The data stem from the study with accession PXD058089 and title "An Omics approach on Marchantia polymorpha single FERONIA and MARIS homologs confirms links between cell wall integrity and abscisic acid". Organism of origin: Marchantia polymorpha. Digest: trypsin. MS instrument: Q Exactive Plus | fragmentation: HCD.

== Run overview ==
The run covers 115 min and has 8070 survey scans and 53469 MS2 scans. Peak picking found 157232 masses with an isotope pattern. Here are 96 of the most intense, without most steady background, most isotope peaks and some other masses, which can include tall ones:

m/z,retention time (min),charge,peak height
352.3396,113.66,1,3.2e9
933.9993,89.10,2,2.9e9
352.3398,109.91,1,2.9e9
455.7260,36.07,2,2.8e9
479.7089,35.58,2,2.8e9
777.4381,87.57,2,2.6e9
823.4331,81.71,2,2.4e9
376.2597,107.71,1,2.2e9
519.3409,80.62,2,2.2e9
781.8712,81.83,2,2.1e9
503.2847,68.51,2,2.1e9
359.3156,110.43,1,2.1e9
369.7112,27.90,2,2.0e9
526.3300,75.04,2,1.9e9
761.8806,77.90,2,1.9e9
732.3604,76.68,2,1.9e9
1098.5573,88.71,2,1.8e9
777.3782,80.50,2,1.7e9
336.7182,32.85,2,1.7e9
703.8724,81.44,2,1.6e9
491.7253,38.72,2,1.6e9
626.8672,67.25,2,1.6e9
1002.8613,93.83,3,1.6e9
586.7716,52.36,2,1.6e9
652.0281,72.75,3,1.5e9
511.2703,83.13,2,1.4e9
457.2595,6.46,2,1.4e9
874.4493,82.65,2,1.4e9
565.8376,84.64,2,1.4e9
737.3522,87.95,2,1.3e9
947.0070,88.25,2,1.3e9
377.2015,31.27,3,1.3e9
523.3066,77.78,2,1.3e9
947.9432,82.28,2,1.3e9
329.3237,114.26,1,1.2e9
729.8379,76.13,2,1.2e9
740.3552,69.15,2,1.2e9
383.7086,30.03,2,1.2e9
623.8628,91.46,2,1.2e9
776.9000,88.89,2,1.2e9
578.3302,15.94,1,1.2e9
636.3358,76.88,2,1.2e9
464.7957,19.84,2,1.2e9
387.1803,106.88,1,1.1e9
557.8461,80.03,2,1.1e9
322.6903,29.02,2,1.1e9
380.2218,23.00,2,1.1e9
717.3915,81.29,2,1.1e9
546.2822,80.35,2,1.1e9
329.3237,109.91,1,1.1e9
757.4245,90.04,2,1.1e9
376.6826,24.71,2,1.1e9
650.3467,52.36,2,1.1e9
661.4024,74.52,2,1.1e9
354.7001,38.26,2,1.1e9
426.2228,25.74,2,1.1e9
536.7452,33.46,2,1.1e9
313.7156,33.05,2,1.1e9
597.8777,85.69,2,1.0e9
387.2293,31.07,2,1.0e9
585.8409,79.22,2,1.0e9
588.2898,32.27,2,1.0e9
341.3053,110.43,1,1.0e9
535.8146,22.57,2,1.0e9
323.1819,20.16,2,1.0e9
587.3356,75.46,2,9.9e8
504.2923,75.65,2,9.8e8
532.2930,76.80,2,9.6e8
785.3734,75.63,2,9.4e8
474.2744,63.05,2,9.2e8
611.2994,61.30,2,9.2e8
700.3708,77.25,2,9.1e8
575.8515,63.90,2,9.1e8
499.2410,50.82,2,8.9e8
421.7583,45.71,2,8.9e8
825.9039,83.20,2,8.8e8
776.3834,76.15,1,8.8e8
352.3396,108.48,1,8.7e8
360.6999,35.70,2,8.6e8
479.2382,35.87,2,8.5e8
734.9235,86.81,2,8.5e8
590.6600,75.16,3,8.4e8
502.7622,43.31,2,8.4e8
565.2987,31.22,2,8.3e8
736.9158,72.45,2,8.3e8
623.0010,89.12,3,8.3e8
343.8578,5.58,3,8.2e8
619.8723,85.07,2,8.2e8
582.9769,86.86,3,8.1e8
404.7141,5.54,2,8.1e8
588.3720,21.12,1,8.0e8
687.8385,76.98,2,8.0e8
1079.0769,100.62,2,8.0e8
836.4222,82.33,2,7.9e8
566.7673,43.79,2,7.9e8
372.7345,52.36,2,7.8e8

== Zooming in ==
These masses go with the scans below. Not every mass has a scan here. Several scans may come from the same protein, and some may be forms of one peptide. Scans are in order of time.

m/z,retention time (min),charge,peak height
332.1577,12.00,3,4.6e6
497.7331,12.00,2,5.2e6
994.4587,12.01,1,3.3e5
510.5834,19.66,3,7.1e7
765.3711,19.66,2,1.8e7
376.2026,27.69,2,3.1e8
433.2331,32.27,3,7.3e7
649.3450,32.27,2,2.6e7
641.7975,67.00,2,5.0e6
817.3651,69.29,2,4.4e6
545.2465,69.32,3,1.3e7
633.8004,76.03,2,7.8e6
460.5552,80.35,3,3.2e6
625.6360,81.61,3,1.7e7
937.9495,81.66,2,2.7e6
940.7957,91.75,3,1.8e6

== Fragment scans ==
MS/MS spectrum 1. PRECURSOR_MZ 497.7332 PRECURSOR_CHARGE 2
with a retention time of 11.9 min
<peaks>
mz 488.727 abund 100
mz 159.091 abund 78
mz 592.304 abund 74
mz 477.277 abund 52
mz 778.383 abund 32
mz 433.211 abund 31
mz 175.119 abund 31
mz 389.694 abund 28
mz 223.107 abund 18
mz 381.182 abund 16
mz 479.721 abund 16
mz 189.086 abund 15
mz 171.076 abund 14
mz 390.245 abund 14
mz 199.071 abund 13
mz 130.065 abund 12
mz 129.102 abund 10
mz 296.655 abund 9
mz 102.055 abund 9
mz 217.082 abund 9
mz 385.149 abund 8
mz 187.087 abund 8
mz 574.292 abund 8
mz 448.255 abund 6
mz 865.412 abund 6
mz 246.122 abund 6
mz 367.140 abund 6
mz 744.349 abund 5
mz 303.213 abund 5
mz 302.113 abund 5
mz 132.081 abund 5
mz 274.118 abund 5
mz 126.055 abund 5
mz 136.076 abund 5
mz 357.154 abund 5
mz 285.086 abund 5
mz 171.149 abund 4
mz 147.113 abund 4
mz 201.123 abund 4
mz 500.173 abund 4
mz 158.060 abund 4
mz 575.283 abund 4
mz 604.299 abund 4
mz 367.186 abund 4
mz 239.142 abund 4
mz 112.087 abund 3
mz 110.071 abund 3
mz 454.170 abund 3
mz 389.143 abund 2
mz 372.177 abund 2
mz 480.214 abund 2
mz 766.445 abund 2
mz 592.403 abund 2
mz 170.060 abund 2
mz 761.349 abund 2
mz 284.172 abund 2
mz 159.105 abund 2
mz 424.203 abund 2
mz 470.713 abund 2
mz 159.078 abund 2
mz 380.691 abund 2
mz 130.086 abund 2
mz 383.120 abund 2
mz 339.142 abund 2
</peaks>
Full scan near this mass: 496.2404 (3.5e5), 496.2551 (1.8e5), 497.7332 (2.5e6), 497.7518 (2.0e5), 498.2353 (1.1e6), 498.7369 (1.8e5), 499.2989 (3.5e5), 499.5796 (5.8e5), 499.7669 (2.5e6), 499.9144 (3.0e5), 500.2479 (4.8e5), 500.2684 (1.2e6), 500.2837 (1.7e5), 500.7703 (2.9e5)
Marked peaks: y1+ = 175.12; y2+ = 303.21; y3+ = 390.25; y4+ = 477.28; y4++ = 239.14; y5+ = 592.30; y5++ = 296.66; y6+ = 778.38; y6++ = 389.69; y7+ = 865.41; y7++ = 433.21; b2+ = 217.08; y5-H2O+ = 574.29; y5-NH3+ = 575.28; y6-NH3+ = 761.35; y6-H2O++ = 380.69; y6-NH3++ = 381.18; y7-H2O++ = 424.20; b2-H2O+ = 199.07; b3-H2O+ = 385.15; b4-H2O+ = 500.17; a1+ = 102.06; a2+ = 189.09; p-H2O++ = 488.73; int. SW-CO = 246.12; int. SW = 274.12; int. WD = 302.11; int. SWD = 389.14; Imm-R-NH3 = 112.09; Imm-W = 159.09
Proposed peptide: ESWDSSKR
Probability: 99%
Next best: n/a

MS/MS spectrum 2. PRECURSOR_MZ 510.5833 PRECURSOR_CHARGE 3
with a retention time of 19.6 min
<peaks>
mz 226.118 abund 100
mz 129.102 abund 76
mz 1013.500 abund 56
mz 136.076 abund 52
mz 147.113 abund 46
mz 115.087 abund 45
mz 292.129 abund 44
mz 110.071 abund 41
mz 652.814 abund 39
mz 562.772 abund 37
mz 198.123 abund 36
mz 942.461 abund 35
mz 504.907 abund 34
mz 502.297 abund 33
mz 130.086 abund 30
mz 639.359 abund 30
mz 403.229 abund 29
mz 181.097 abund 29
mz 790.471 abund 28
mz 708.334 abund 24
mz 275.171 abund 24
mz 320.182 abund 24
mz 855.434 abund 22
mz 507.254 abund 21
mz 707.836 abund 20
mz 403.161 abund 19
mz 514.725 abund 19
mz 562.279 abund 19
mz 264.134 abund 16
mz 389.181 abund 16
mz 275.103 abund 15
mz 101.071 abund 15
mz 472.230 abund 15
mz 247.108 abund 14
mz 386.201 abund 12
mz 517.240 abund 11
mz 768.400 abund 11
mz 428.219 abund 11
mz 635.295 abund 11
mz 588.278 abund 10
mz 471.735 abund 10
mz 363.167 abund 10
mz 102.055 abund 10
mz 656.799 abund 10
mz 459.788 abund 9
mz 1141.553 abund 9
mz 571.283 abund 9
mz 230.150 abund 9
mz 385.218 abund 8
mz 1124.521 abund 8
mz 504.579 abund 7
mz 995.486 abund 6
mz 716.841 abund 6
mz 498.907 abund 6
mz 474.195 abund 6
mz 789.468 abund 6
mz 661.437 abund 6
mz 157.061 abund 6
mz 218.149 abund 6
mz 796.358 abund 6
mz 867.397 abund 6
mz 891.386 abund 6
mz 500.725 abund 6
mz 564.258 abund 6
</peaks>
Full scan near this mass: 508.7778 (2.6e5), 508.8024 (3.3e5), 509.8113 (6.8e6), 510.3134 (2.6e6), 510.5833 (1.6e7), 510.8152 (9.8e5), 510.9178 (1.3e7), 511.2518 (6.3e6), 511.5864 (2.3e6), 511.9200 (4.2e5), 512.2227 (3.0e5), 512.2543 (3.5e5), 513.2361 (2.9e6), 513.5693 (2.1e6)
Marked peaks: y1+ = 147.11; y2+ = 218.15; y3+ = 275.17; y4+ = 403.23; y5+ = 502.30; y6+ = 639.36; y6++ = 320.18; y7+ = 768.40; y8+ = 855.43; y8++ = 428.22; y9+ = 942.46; y9++ = 471.74; y10+ = 1013.50; y10++ = 507.25; y11+ = 1141.55; y11++ = 571.28; y12++ = 652.81; y13++ = 716.84; b2+ = 226.12; b3+ = 389.18; b4+ = 517.24; b5+ = 588.28; b8+ = 891.39; b9++ = 514.73; b10++ = 564.26; b12++ = 656.80; y1-H2O+ = 129.10; y1-NH3+ = 130.09; y4-H2O+ = 385.22; y4-NH3+ = 386.20; y10-H2O+ = 995.49; y11-H2O++ = 562.28; y11-NH3++ = 562.77; y13-H2O++ = 707.84; y13-NH3++ = 708.33; a2+ = 198.12; p-H2O+++ = 504.58; p-NH3+++ = 504.91; int. QY-CO = 264.13; int. QY = 292.13; int. YQA = 363.17; Imm-Q = 101.07; Imm-E = 102.06; Imm-H = 110.07; Imm-Y = 136.08
Proposed peptide: PQYQASSEHVQGAK
Probability: 99%
Next best: n/a

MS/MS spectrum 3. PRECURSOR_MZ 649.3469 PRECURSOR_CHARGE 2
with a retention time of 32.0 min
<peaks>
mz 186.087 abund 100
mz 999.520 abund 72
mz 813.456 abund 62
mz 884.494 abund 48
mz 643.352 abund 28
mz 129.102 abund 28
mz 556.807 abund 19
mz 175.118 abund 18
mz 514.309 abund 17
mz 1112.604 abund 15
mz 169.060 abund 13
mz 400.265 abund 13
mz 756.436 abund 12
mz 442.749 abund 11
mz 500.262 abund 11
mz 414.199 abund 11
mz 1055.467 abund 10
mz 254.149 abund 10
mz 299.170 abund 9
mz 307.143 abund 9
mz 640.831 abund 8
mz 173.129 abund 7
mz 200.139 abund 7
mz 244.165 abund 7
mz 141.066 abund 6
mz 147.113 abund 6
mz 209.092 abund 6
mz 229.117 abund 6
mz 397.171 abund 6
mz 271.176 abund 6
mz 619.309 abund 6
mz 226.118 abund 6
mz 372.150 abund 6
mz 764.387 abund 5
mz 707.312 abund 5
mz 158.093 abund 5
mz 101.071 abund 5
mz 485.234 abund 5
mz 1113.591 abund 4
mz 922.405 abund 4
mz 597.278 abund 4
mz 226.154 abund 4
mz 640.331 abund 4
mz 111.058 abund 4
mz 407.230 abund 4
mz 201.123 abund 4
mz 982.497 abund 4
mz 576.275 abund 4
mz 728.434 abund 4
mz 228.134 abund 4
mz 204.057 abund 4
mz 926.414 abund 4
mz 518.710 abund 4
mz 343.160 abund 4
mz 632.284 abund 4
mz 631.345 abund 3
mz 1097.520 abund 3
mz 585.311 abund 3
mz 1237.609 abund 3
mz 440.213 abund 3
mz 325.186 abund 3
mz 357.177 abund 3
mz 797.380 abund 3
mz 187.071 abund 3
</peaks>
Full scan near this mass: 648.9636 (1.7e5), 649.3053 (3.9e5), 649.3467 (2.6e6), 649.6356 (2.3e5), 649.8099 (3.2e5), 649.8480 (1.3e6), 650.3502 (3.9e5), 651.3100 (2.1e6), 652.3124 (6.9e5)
Marked peaks: y1+ = 175.12; y3+ = 400.27; y4+ = 514.31; y5+ = 643.35; y6+ = 756.44; y7+ = 813.46; y7++ = 407.23; y8+ = 884.49; y8++ = 442.75; y9+ = 999.52; y9++ = 500.26; y10+ = 1112.60; y10++ = 556.81; b2+ = 186.09; b3+ = 299.17; b4+ = 414.20; b5+ = 485.23; y9-NH3+ = 982.50; b2-NH3+ = 169.06; b4-NH3+ = 397.17; a2+ = 158.09; a3+ = 271.18; p-NH3++ = 640.83; int. DA = 187.07; int. NI-CO = 200.14; int. ID-CO = 201.12; int. PK = 226.15; int. NI = 228.13; int. ID = 229.12; int. NID = 343.16; int. IEN = 357.18
Proposed peptide: ANIDAGIENPKR
Probability: 99%
Next best: n/a

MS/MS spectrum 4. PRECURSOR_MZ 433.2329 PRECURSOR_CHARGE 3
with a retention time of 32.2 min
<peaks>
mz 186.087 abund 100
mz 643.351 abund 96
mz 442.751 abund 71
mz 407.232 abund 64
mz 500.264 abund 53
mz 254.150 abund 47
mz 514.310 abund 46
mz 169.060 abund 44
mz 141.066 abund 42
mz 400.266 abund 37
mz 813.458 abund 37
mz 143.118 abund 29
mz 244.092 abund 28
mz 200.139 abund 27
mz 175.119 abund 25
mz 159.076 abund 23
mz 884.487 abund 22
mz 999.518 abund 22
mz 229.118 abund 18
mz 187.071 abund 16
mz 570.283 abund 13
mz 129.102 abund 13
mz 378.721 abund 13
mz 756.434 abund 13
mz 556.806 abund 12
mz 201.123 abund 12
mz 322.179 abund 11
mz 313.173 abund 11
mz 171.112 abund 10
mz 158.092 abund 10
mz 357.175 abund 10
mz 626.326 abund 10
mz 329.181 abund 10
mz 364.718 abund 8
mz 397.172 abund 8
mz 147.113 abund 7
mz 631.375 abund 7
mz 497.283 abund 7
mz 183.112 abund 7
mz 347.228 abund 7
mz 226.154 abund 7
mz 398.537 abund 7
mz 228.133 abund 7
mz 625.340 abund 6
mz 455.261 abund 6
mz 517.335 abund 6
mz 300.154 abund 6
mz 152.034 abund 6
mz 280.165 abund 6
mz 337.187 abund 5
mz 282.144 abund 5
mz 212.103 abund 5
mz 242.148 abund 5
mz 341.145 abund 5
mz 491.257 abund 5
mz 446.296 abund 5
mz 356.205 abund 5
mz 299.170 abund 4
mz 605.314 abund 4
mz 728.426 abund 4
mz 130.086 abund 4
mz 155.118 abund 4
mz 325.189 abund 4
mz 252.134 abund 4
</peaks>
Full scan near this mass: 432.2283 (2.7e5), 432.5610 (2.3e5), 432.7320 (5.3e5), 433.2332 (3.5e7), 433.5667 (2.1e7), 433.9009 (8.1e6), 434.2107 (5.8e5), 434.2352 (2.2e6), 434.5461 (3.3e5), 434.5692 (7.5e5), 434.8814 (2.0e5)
The same neutral mass as scan 3, at another charge and at about the same time. Recurring here: that scan's y6+, y7+, y7++, y8+, y8++, y9+, y9++ and y10++.
Marked peaks: y1+ = 175.12; y3+ = 400.27; y4+ = 514.31; y5+ = 643.35; y5++ = 322.18; y6+ = 756.43; y6++ = 378.72; y7+ = 813.46; y7++ = 407.23; y8+ = 884.49; y8++ = 442.75; y9+ = 999.52; y9++ = 500.26; y10++ = 556.81; b2+ = 186.09; b3+ = 299.17; y4-NH3+ = 497.28; y5-H2O+ = 625.34; y5-NH3+ = 626.33; y5-H2O++ = 313.17; y9-H2O++ = 491.26; y11-NH3++ = 605.31; b2-NH3+ = 169.06; b3-NH3+ = 282.14; b4-NH3+ = 397.17; a2+ = 158.09; int. GI-CO = 143.12; int. DA-CO = 159.08; int. GI = 171.11; int. DA = 187.07; int. NI-CO = 200.14; int. ID-CO = 201.12; int. NP = 212.10; int. PK = 226.15; int. NI = 228.13; int. ID = 229.12; int. AGI = 242.15; int. EN = 244.09; int. IDA = 300.15; int. ENP = 341.15; int. IEN = 357.18
Proposed peptide: ANIDAGIENPKR
Probability: 99%
Next best: n/a

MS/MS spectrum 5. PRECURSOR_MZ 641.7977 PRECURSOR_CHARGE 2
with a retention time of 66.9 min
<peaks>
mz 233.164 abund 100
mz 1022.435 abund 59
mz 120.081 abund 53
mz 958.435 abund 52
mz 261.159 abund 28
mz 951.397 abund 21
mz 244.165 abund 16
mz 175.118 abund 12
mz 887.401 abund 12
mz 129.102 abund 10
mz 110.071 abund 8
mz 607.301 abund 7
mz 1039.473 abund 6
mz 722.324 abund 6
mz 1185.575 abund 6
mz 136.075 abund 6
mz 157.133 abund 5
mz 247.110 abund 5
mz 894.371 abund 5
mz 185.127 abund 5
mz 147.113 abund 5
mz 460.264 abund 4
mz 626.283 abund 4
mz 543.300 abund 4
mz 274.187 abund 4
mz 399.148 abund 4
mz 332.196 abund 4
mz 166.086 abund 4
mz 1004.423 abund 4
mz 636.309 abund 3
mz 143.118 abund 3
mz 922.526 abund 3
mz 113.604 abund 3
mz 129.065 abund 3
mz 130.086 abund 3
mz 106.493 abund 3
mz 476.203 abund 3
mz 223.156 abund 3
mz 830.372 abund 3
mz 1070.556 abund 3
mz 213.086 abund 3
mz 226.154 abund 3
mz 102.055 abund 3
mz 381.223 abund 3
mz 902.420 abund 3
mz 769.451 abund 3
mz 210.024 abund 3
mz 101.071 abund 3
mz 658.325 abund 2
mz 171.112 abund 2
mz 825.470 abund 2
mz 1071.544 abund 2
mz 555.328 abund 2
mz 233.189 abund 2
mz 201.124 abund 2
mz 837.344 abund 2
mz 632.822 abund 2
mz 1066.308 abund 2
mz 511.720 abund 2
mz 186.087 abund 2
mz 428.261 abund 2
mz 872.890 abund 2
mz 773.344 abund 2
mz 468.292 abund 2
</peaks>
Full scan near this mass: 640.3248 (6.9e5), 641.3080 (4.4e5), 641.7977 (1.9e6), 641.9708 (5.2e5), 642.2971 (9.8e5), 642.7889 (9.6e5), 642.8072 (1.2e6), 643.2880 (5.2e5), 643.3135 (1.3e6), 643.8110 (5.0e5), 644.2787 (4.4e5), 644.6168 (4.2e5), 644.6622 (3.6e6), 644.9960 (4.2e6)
Marked peaks: y1+ = 175.12; y2+ = 274.19; y3+ = 460.26; y4+ = 607.30; y5+ = 722.32; y7+ = 894.37; y8+ = 951.40; y8++ = 476.20; y9+ = 1022.44; y9++ = 511.72; b2+ = 261.16; b3+ = 332.20; y4-CH4SO+ = 543.30; y5-CH4SO+ = 658.33; y7-CH4SO+ = 830.37; y8-CH4SO+ = 887.40; y9-CH4SO+ = 958.44; y9-H2O+ = 1004.42; a2+ = 233.16; int. AG-CO = 101.07; int. AG = 129.07; int. IA-CO = 157.13; int. IA = 185.13; int. AGG = 186.09; Imm-F = 120.08
Proposed peptide: FIAGGDDM[+15.9949]WVR
Probability: 99%
Next best: n/a

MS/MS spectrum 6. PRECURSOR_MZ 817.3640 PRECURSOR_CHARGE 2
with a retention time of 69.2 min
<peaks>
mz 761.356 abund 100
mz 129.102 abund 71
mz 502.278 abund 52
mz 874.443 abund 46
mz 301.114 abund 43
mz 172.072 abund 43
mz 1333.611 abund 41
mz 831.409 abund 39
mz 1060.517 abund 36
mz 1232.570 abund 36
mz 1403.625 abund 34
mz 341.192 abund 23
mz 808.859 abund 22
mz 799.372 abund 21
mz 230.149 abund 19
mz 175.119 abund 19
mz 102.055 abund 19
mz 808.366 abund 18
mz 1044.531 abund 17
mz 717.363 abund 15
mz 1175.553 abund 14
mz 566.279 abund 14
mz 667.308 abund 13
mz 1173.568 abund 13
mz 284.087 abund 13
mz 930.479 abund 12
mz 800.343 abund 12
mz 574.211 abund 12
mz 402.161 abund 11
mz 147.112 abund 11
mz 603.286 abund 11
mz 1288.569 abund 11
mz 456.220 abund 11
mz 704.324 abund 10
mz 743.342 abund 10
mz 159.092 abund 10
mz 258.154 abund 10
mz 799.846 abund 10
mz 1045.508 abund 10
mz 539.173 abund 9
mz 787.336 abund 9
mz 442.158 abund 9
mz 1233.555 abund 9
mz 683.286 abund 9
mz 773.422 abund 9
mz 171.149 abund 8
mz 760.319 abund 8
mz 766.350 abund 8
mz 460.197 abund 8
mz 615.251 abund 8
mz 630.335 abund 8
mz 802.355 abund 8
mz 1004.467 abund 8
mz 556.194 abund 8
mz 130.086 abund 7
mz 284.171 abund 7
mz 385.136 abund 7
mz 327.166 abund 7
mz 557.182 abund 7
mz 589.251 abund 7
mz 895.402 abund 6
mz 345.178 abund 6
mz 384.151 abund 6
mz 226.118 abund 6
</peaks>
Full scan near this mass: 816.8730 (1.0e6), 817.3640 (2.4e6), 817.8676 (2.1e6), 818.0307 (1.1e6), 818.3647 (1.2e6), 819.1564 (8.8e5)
Marked peaks: y1+ = 147.11; y2+ = 284.17; y3+ = 341.19; y4+ = 456.22; y5+ = 603.29; y6+ = 704.32; y7+ = 761.36; y8+ = 874.44; y9+ = 1060.52; y10+ = 1175.55; y11+ = 1232.57; y12+ = 1333.61; y12++ = 667.31; b2+ = 172.07; b3+ = 301.11; b4+ = 402.16; b6+ = 574.21; y1-H2O+ = 129.10; y1-NH3+ = 130.09; y7-H2O+ = 743.34; b3-NH3+ = 284.09; b4-H2O+ = 384.15; b4-NH3+ = 385.14; b5-NH3+ = 442.16; b6-H2O+ = 556.19; b6-NH3+ = 557.18; p-H2O++ = 808.37; p-NH3++ = 808.86; Imm-E = 102.06; Imm-W = 159.09
Proposed peptide: NGETGDWIGTFDGHK
Probability: 99%
Next best: n/a

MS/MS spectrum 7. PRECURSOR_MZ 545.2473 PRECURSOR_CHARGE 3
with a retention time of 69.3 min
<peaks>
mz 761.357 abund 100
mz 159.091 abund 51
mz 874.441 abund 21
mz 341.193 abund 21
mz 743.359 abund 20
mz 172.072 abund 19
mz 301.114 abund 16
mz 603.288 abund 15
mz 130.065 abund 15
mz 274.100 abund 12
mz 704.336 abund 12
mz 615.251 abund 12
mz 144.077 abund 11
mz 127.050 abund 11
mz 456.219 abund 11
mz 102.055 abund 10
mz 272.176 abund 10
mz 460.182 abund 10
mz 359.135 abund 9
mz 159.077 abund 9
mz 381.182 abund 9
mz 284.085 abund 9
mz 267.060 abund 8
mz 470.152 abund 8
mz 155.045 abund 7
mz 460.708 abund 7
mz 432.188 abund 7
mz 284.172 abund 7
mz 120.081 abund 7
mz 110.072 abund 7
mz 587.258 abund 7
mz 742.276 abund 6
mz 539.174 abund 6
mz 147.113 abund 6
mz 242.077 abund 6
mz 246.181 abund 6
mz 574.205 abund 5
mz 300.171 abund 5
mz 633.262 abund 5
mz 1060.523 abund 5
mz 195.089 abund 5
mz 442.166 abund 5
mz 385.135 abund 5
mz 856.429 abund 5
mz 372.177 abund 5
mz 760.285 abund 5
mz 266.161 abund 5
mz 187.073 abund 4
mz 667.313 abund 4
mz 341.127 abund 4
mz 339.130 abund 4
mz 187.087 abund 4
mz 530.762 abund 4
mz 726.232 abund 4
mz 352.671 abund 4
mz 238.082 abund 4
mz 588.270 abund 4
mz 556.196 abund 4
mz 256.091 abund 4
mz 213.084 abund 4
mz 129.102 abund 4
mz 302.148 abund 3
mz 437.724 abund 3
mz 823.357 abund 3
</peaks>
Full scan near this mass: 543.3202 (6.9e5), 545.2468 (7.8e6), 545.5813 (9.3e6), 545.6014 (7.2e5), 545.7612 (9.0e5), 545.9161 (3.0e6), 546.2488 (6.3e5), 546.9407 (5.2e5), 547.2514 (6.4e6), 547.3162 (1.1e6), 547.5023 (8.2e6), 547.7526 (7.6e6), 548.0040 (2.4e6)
Same neutral mass as scan 6, at another charge and at about the same time. The peaks in common include scan 6's y3+, y4+, y5+, y6+, y7+, y8+, y9+ and y12++.
Marked peaks: y1+ = 147.11; y2+ = 284.17; y3+ = 341.19; y4+ = 456.22; y5+ = 603.29; y5++ = 302.15; y6+ = 704.34; y6++ = 352.67; y7+ = 761.36; y7++ = 381.18; y8+ = 874.44; y8++ = 437.72; y9+ = 1060.52; y9++ = 530.76; y12++ = 667.31; b2+ = 172.07; b3+ = 301.11; b6+ = 574.21; b7+ = 760.29; y1-H2O+ = 129.10; y2-H2O+ = 266.16; y7-H2O++ = 372.18; y8-H2O+ = 856.43; b2-NH3+ = 155.05; b3-NH3+ = 284.09; b4-NH3+ = 385.14; b6-H2O+ = 556.20; b7-H2O+ = 742.28; a2+ = 144.08; int. TG = 159.08; int. GH = 195.09; int. TGD-H2O = 256.09; int. WI-CO = 272.18; int. TGD = 274.10; int. WI = 300.17; int. GDW = 359.14; int. TGDW = 460.18; Imm-E = 102.06; Imm-H = 110.07; Imm-F = 120.08; Imm-W = 159.09
Proposed peptide: NGETGDWIGTFDGHK
Probability: 99%
Next best: n/a

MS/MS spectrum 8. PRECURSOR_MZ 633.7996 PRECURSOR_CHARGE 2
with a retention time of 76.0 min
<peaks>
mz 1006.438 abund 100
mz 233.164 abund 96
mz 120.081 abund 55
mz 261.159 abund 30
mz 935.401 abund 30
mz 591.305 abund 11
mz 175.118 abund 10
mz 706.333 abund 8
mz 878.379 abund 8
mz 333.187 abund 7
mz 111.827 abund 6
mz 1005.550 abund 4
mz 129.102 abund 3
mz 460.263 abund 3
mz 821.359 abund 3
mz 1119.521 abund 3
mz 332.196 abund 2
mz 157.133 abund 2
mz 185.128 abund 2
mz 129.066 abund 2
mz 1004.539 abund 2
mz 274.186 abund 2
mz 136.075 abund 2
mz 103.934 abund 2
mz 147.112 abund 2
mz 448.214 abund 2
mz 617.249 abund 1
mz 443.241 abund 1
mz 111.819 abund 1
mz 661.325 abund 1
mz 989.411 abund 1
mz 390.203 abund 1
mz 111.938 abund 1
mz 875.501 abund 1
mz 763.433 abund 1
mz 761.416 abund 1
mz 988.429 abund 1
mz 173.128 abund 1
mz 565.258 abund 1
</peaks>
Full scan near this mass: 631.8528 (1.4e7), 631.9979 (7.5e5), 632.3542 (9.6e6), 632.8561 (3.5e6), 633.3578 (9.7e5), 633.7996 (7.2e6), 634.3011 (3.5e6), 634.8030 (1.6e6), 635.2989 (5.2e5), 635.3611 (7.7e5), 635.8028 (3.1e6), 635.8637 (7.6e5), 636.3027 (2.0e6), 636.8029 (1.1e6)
Compared with scan 5, this peptide measures about 16.00 Da lighter. Shared peaks include that scan's b2+, b3+, y1+, y2+ and y3+. Moved by the same mass: scan 5's y4+ to 591.31, y5+ to 706.33, y7+ to 878.38, y8+ to 935.40, y9+ to 1006.44.
Marked peaks: y1+ = 175.12; y2+ = 274.19; y3+ = 460.26; y4+ = 591.31; y5+ = 706.33; y6+ = 821.36; y7+ = 878.38; y8+ = 935.40; y9+ = 1006.44; y10+ = 1119.52; b2+ = 261.16; b3+ = 332.20; y3-NH3+ = 443.24; y9-H2O+ = 988.43; y9-NH3+ = 989.41; a2+ = 233.16; int. AG = 129.07; int. IA-CO = 157.13; int. IA = 185.13; Imm-F = 120.08
Proposed peptide: FIAGGDDMWVR
Probability: 99%
Next best: n/a

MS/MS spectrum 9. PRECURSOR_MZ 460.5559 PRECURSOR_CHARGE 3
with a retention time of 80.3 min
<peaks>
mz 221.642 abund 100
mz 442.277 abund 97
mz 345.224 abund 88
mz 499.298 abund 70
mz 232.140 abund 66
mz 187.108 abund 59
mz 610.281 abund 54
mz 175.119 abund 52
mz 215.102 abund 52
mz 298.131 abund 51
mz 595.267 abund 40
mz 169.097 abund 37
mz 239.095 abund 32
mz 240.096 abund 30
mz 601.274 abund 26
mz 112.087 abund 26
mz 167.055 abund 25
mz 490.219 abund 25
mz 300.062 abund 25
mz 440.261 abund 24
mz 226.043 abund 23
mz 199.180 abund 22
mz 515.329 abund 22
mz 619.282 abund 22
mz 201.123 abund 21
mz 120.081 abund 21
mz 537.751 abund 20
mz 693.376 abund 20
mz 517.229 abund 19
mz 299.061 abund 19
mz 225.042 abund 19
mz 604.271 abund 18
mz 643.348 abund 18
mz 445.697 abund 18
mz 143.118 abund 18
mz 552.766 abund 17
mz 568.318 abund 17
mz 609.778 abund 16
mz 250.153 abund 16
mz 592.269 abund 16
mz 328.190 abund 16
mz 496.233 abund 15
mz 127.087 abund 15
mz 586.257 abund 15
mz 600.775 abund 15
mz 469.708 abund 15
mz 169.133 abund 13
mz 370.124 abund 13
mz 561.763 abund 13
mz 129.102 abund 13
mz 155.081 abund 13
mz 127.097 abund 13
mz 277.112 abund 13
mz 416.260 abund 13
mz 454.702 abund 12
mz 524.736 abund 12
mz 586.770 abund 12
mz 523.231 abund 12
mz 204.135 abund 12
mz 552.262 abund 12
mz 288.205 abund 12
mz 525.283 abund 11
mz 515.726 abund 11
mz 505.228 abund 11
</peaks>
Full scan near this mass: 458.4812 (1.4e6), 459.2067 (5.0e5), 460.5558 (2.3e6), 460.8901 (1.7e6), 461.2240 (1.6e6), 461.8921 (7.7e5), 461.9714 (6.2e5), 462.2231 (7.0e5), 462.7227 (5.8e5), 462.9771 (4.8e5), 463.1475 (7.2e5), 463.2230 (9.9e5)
Marked peaks: -
Proposed peptide: unknown

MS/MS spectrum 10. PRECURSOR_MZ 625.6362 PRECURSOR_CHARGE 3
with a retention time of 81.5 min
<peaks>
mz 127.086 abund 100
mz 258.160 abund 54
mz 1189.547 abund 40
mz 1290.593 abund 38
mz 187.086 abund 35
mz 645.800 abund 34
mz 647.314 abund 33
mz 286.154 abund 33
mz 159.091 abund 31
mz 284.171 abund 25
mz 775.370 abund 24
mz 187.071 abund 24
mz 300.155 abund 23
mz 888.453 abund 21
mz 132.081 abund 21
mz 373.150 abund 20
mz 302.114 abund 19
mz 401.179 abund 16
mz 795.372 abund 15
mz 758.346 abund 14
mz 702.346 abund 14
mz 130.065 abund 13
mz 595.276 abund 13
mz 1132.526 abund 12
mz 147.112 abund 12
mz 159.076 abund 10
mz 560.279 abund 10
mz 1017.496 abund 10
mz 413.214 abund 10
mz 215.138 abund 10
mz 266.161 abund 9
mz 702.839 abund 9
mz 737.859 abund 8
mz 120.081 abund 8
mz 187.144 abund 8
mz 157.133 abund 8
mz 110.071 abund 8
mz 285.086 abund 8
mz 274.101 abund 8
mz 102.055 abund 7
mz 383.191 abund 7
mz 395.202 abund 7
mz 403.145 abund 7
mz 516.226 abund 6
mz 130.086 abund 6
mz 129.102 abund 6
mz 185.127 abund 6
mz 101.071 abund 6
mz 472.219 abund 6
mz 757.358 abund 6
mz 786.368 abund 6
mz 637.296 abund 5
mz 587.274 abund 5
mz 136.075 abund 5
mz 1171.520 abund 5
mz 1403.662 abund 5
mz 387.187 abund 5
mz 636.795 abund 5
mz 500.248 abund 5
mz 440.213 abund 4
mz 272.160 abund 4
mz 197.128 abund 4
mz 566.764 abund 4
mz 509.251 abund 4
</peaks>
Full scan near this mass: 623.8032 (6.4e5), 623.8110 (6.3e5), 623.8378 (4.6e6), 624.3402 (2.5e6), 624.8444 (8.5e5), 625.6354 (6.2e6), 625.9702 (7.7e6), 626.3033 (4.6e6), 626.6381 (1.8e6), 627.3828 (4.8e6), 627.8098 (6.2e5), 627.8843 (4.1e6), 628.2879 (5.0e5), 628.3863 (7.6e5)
Marked peaks: y1+ = 147.11; y2+ = 284.17; y3+ = 413.21; y4+ = 560.28; y5+ = 647.31; y6+ = 775.37; y7+ = 888.45; y8+ = 1017.50; y8++ = 509.25; y9+ = 1132.53; y9++ = 566.76; y10+ = 1189.55; y10++ = 595.28; y11+ = 1290.59; y11++ = 645.80; y12+ = 1403.66; y12++ = 702.35; y13++ = 737.86; y14++ = 795.37; b2+ = 286.15; b3+ = 401.18; b4+ = 472.22; y1-H2O+ = 129.10; y1-NH3+ = 130.09; y2-H2O+ = 266.16; y3-H2O+ = 395.20; y6-H2O+ = 757.36; y6-NH3+ = 758.35; y8-H2O++ = 500.25; y11-H2O++ = 636.80; y14-H2O++ = 786.37; a2+ = 258.16; int. AL-CO = 157.13; int. TG = 159.08; int. AL = 185.13; int. DA = 187.07; int. LT-CO = 187.14; int. LT-H2O = 197.13; int. LT = 215.14; int. LTG = 272.16; int. TGD = 274.10; int. DAL = 300.16; int. WD = 302.11; int. WDA = 373.15; int. LTGD = 387.19; int. TGDE = 403.15; Imm-Q = 101.07; Imm-E = 102.06; Imm-H = 110.07; Imm-F = 120.08; Imm-W = 159.09; y11-H2O++ M+1 = 637.30
Proposed peptide: VWDALTGDELQSFEHK
Probability: 99%
Next best: n/a

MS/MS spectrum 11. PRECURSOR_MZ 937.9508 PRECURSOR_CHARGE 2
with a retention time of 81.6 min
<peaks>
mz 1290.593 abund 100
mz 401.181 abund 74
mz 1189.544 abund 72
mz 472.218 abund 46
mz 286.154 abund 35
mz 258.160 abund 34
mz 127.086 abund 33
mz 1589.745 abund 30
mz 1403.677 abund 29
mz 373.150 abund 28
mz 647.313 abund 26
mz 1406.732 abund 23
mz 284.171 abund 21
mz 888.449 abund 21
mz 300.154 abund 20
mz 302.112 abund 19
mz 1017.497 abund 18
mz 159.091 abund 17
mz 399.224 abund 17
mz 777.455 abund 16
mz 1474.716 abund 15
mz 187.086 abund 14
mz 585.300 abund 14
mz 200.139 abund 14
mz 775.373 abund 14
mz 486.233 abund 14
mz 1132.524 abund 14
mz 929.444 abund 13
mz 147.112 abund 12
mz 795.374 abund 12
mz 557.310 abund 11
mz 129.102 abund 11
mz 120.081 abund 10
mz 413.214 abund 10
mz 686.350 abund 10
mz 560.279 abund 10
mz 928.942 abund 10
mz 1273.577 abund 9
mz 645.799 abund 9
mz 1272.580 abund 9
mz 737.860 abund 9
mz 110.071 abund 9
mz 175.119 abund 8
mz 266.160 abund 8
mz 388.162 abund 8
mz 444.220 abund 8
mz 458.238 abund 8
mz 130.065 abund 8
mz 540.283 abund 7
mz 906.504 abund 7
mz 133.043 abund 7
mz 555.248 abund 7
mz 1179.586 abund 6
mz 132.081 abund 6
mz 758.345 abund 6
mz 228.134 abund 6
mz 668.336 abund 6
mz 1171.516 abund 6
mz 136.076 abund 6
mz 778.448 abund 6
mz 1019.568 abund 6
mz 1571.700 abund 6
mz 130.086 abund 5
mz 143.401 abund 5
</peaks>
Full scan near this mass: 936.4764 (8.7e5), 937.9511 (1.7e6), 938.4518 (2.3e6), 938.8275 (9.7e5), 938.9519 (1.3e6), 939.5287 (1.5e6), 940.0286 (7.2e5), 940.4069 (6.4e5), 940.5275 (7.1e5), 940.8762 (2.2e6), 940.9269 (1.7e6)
The same neutral mass as scan 10, in a different charge state and at about the same time. Shared peaks include that scan's y8+, y9+, y10+, y11+, y11++, y12+, y13++ and y14++.
Marked peaks: y1+ = 147.11; y2+ = 284.17; y3+ = 413.21; y4+ = 560.28; y5+ = 647.31; y6+ = 775.37; y7+ = 888.45; y8+ = 1017.50; y9+ = 1132.52; y10+ = 1189.54; y11+ = 1290.59; y11++ = 645.80; y12+ = 1403.68; y13+ = 1474.72; y13++ = 737.86; y14+ = 1589.75; y14++ = 795.37; b2+ = 286.15; b3+ = 401.18; b4+ = 472.22; b5+ = 585.30; b6+ = 686.35; y1-H2O+ = 129.10; y1-NH3+ = 130.09; y2-H2O+ = 266.16; y6-NH3+ = 758.35; y11-H2O+ = 1272.58; y11-NH3+ = 1273.58; b6-H2O+ = 668.34; a2+ = 258.16; a4+ = 444.22; a5+ = 557.31; p-H2O++ = 928.94; int. DAL = 300.15; int. WD = 302.11; int. WDA = 373.15; int. WDAL = 486.23; Imm-H = 110.07; Imm-F = 120.08; Imm-W = 159.09; p-H2O++ M+1 = 929.44
Proposed peptide: VWDALTGDELQSFEHK
Probability: 99%
Next best: n/a

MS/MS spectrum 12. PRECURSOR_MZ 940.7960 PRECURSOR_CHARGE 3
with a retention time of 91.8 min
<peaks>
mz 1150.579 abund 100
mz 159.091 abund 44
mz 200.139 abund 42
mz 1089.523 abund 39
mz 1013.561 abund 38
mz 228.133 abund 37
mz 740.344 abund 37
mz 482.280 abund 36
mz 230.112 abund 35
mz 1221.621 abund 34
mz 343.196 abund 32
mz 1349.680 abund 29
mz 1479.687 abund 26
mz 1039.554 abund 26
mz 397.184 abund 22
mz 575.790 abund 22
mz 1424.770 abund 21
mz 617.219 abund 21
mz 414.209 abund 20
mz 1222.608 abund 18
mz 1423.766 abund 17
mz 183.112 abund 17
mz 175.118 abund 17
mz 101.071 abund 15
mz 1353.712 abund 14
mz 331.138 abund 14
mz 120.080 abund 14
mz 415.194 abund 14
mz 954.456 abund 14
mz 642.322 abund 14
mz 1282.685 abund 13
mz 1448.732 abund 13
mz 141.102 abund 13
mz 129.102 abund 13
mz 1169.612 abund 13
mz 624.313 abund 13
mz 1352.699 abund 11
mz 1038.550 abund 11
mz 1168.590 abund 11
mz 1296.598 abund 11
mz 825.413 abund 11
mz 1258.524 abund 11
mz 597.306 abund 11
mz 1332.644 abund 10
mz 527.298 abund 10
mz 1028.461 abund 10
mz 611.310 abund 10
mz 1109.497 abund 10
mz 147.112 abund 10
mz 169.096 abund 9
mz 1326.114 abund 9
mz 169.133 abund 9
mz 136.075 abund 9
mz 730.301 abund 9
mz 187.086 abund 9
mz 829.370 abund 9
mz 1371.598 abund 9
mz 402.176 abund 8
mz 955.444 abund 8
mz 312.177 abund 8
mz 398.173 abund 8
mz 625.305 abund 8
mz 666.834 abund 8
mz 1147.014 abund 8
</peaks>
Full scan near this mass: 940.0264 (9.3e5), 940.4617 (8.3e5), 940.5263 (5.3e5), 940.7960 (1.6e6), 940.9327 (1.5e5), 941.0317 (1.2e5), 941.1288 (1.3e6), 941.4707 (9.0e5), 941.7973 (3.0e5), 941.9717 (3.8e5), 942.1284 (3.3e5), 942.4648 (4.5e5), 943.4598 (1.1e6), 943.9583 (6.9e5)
Marked peaks: y1+ = 175.12; y2+ = 312.18; y4+ = 482.28; y5+ = 597.31; y7+ = 825.41; y8+ = 954.46; y10+ = 1150.58; y10++ = 575.79; y11+ = 1221.62; y11++ = 611.31; y12+ = 1349.68; y13+ = 1448.73; y20++ = 1089.52; y21++ = 1147.01; y23++ = 1296.60; b2+ = 228.13; b3+ = 414.21; b4+ = 527.30; b5+ = 642.32; b8+ = 955.44; b11+ = 1258.52; b12+ = 1371.60; y12-NH3+ = 1332.64; y12-NH3++ = 666.83; b3-NH3+ = 397.18; b5-H2O+ = 624.31; b5-NH3+ = 625.31; a1+ = 101.07; a2+ = 200.14; int. AP-CO = 141.10; int. AP = 169.10; int. WLD = 415.19; int. PDTGMD = 617.22; Imm-W = 159.09
Proposed peptide: QVWLDPDTGMDLVQAPVEEVDGLHR picked at isotope +1
Probability: 99%
Next best: n/a

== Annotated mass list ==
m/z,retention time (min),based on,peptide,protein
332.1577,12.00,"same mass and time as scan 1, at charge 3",ESWDSSKR,Uncharacterized protein (A0A176VP48)
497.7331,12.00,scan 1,ESWDSSKR,Uncharacterized protein (A0A176VP48)
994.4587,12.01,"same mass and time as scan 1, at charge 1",ESWDSSKR,Uncharacterized protein (A0A176VP48)
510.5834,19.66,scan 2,PQYQASSEHVQGAK,Uncharacterized protein (A0A176VP48)
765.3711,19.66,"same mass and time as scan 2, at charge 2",PQYQASSEHVQGAK,Uncharacterized protein (A0A176VP48)
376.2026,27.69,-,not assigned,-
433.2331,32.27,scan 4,ANIDAGIENPKR,Uncharacterized protein (A0A176VP48)
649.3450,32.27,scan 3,ANIDAGIENPKR,Uncharacterized protein (A0A176VP48)
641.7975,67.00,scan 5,FIAGGDDM[+15.9949]WVR,Serine-threonine kinase receptor-associated protein (A0A176VK06)
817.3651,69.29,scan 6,NGETGDWIGTFDGHK,Serine-threonine kinase receptor-associated protein (A0A176VK06)
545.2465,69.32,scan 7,NGETGDWIGTFDGHK,Serine-threonine kinase receptor-associated protein (A0A176VK06)
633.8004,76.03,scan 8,FIAGGDDMWVR,Serine-threonine kinase receptor-associated protein (A0A176VK06)
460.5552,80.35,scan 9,not assigned,-
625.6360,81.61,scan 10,VWDALTGDELQSFEHK,Serine-threonine kinase receptor-associated protein (A0A176VK06)
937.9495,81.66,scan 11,VWDALTGDELQSFEHK,Serine-threonine kinase receptor-associated protein (A0A176VK06)
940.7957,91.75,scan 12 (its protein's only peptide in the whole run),QVWLDPDTGMDLVQAPVEEVDGLHR picked at isotope +1,Beta-fructofuranosidase (A0AAF6BAG5) (rests on one peptide)

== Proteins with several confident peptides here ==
- Scans 1, 2, 3 and 4: 3 peptides of Uncharacterized protein (AXG93_2675s1240, A0A176VP48). These scans cover residues 120-133, 156-163 and 174-185 of its 317 residues.
- Scans 5, 6, 7, 8, 10 and 11: 3 peptides of Serine-threonine kinase receptor-associated protein (AXG93_868s1270, A0A176VK06). These scans cover residues 47-61, 87-102 and 242-252 of its 342 residues.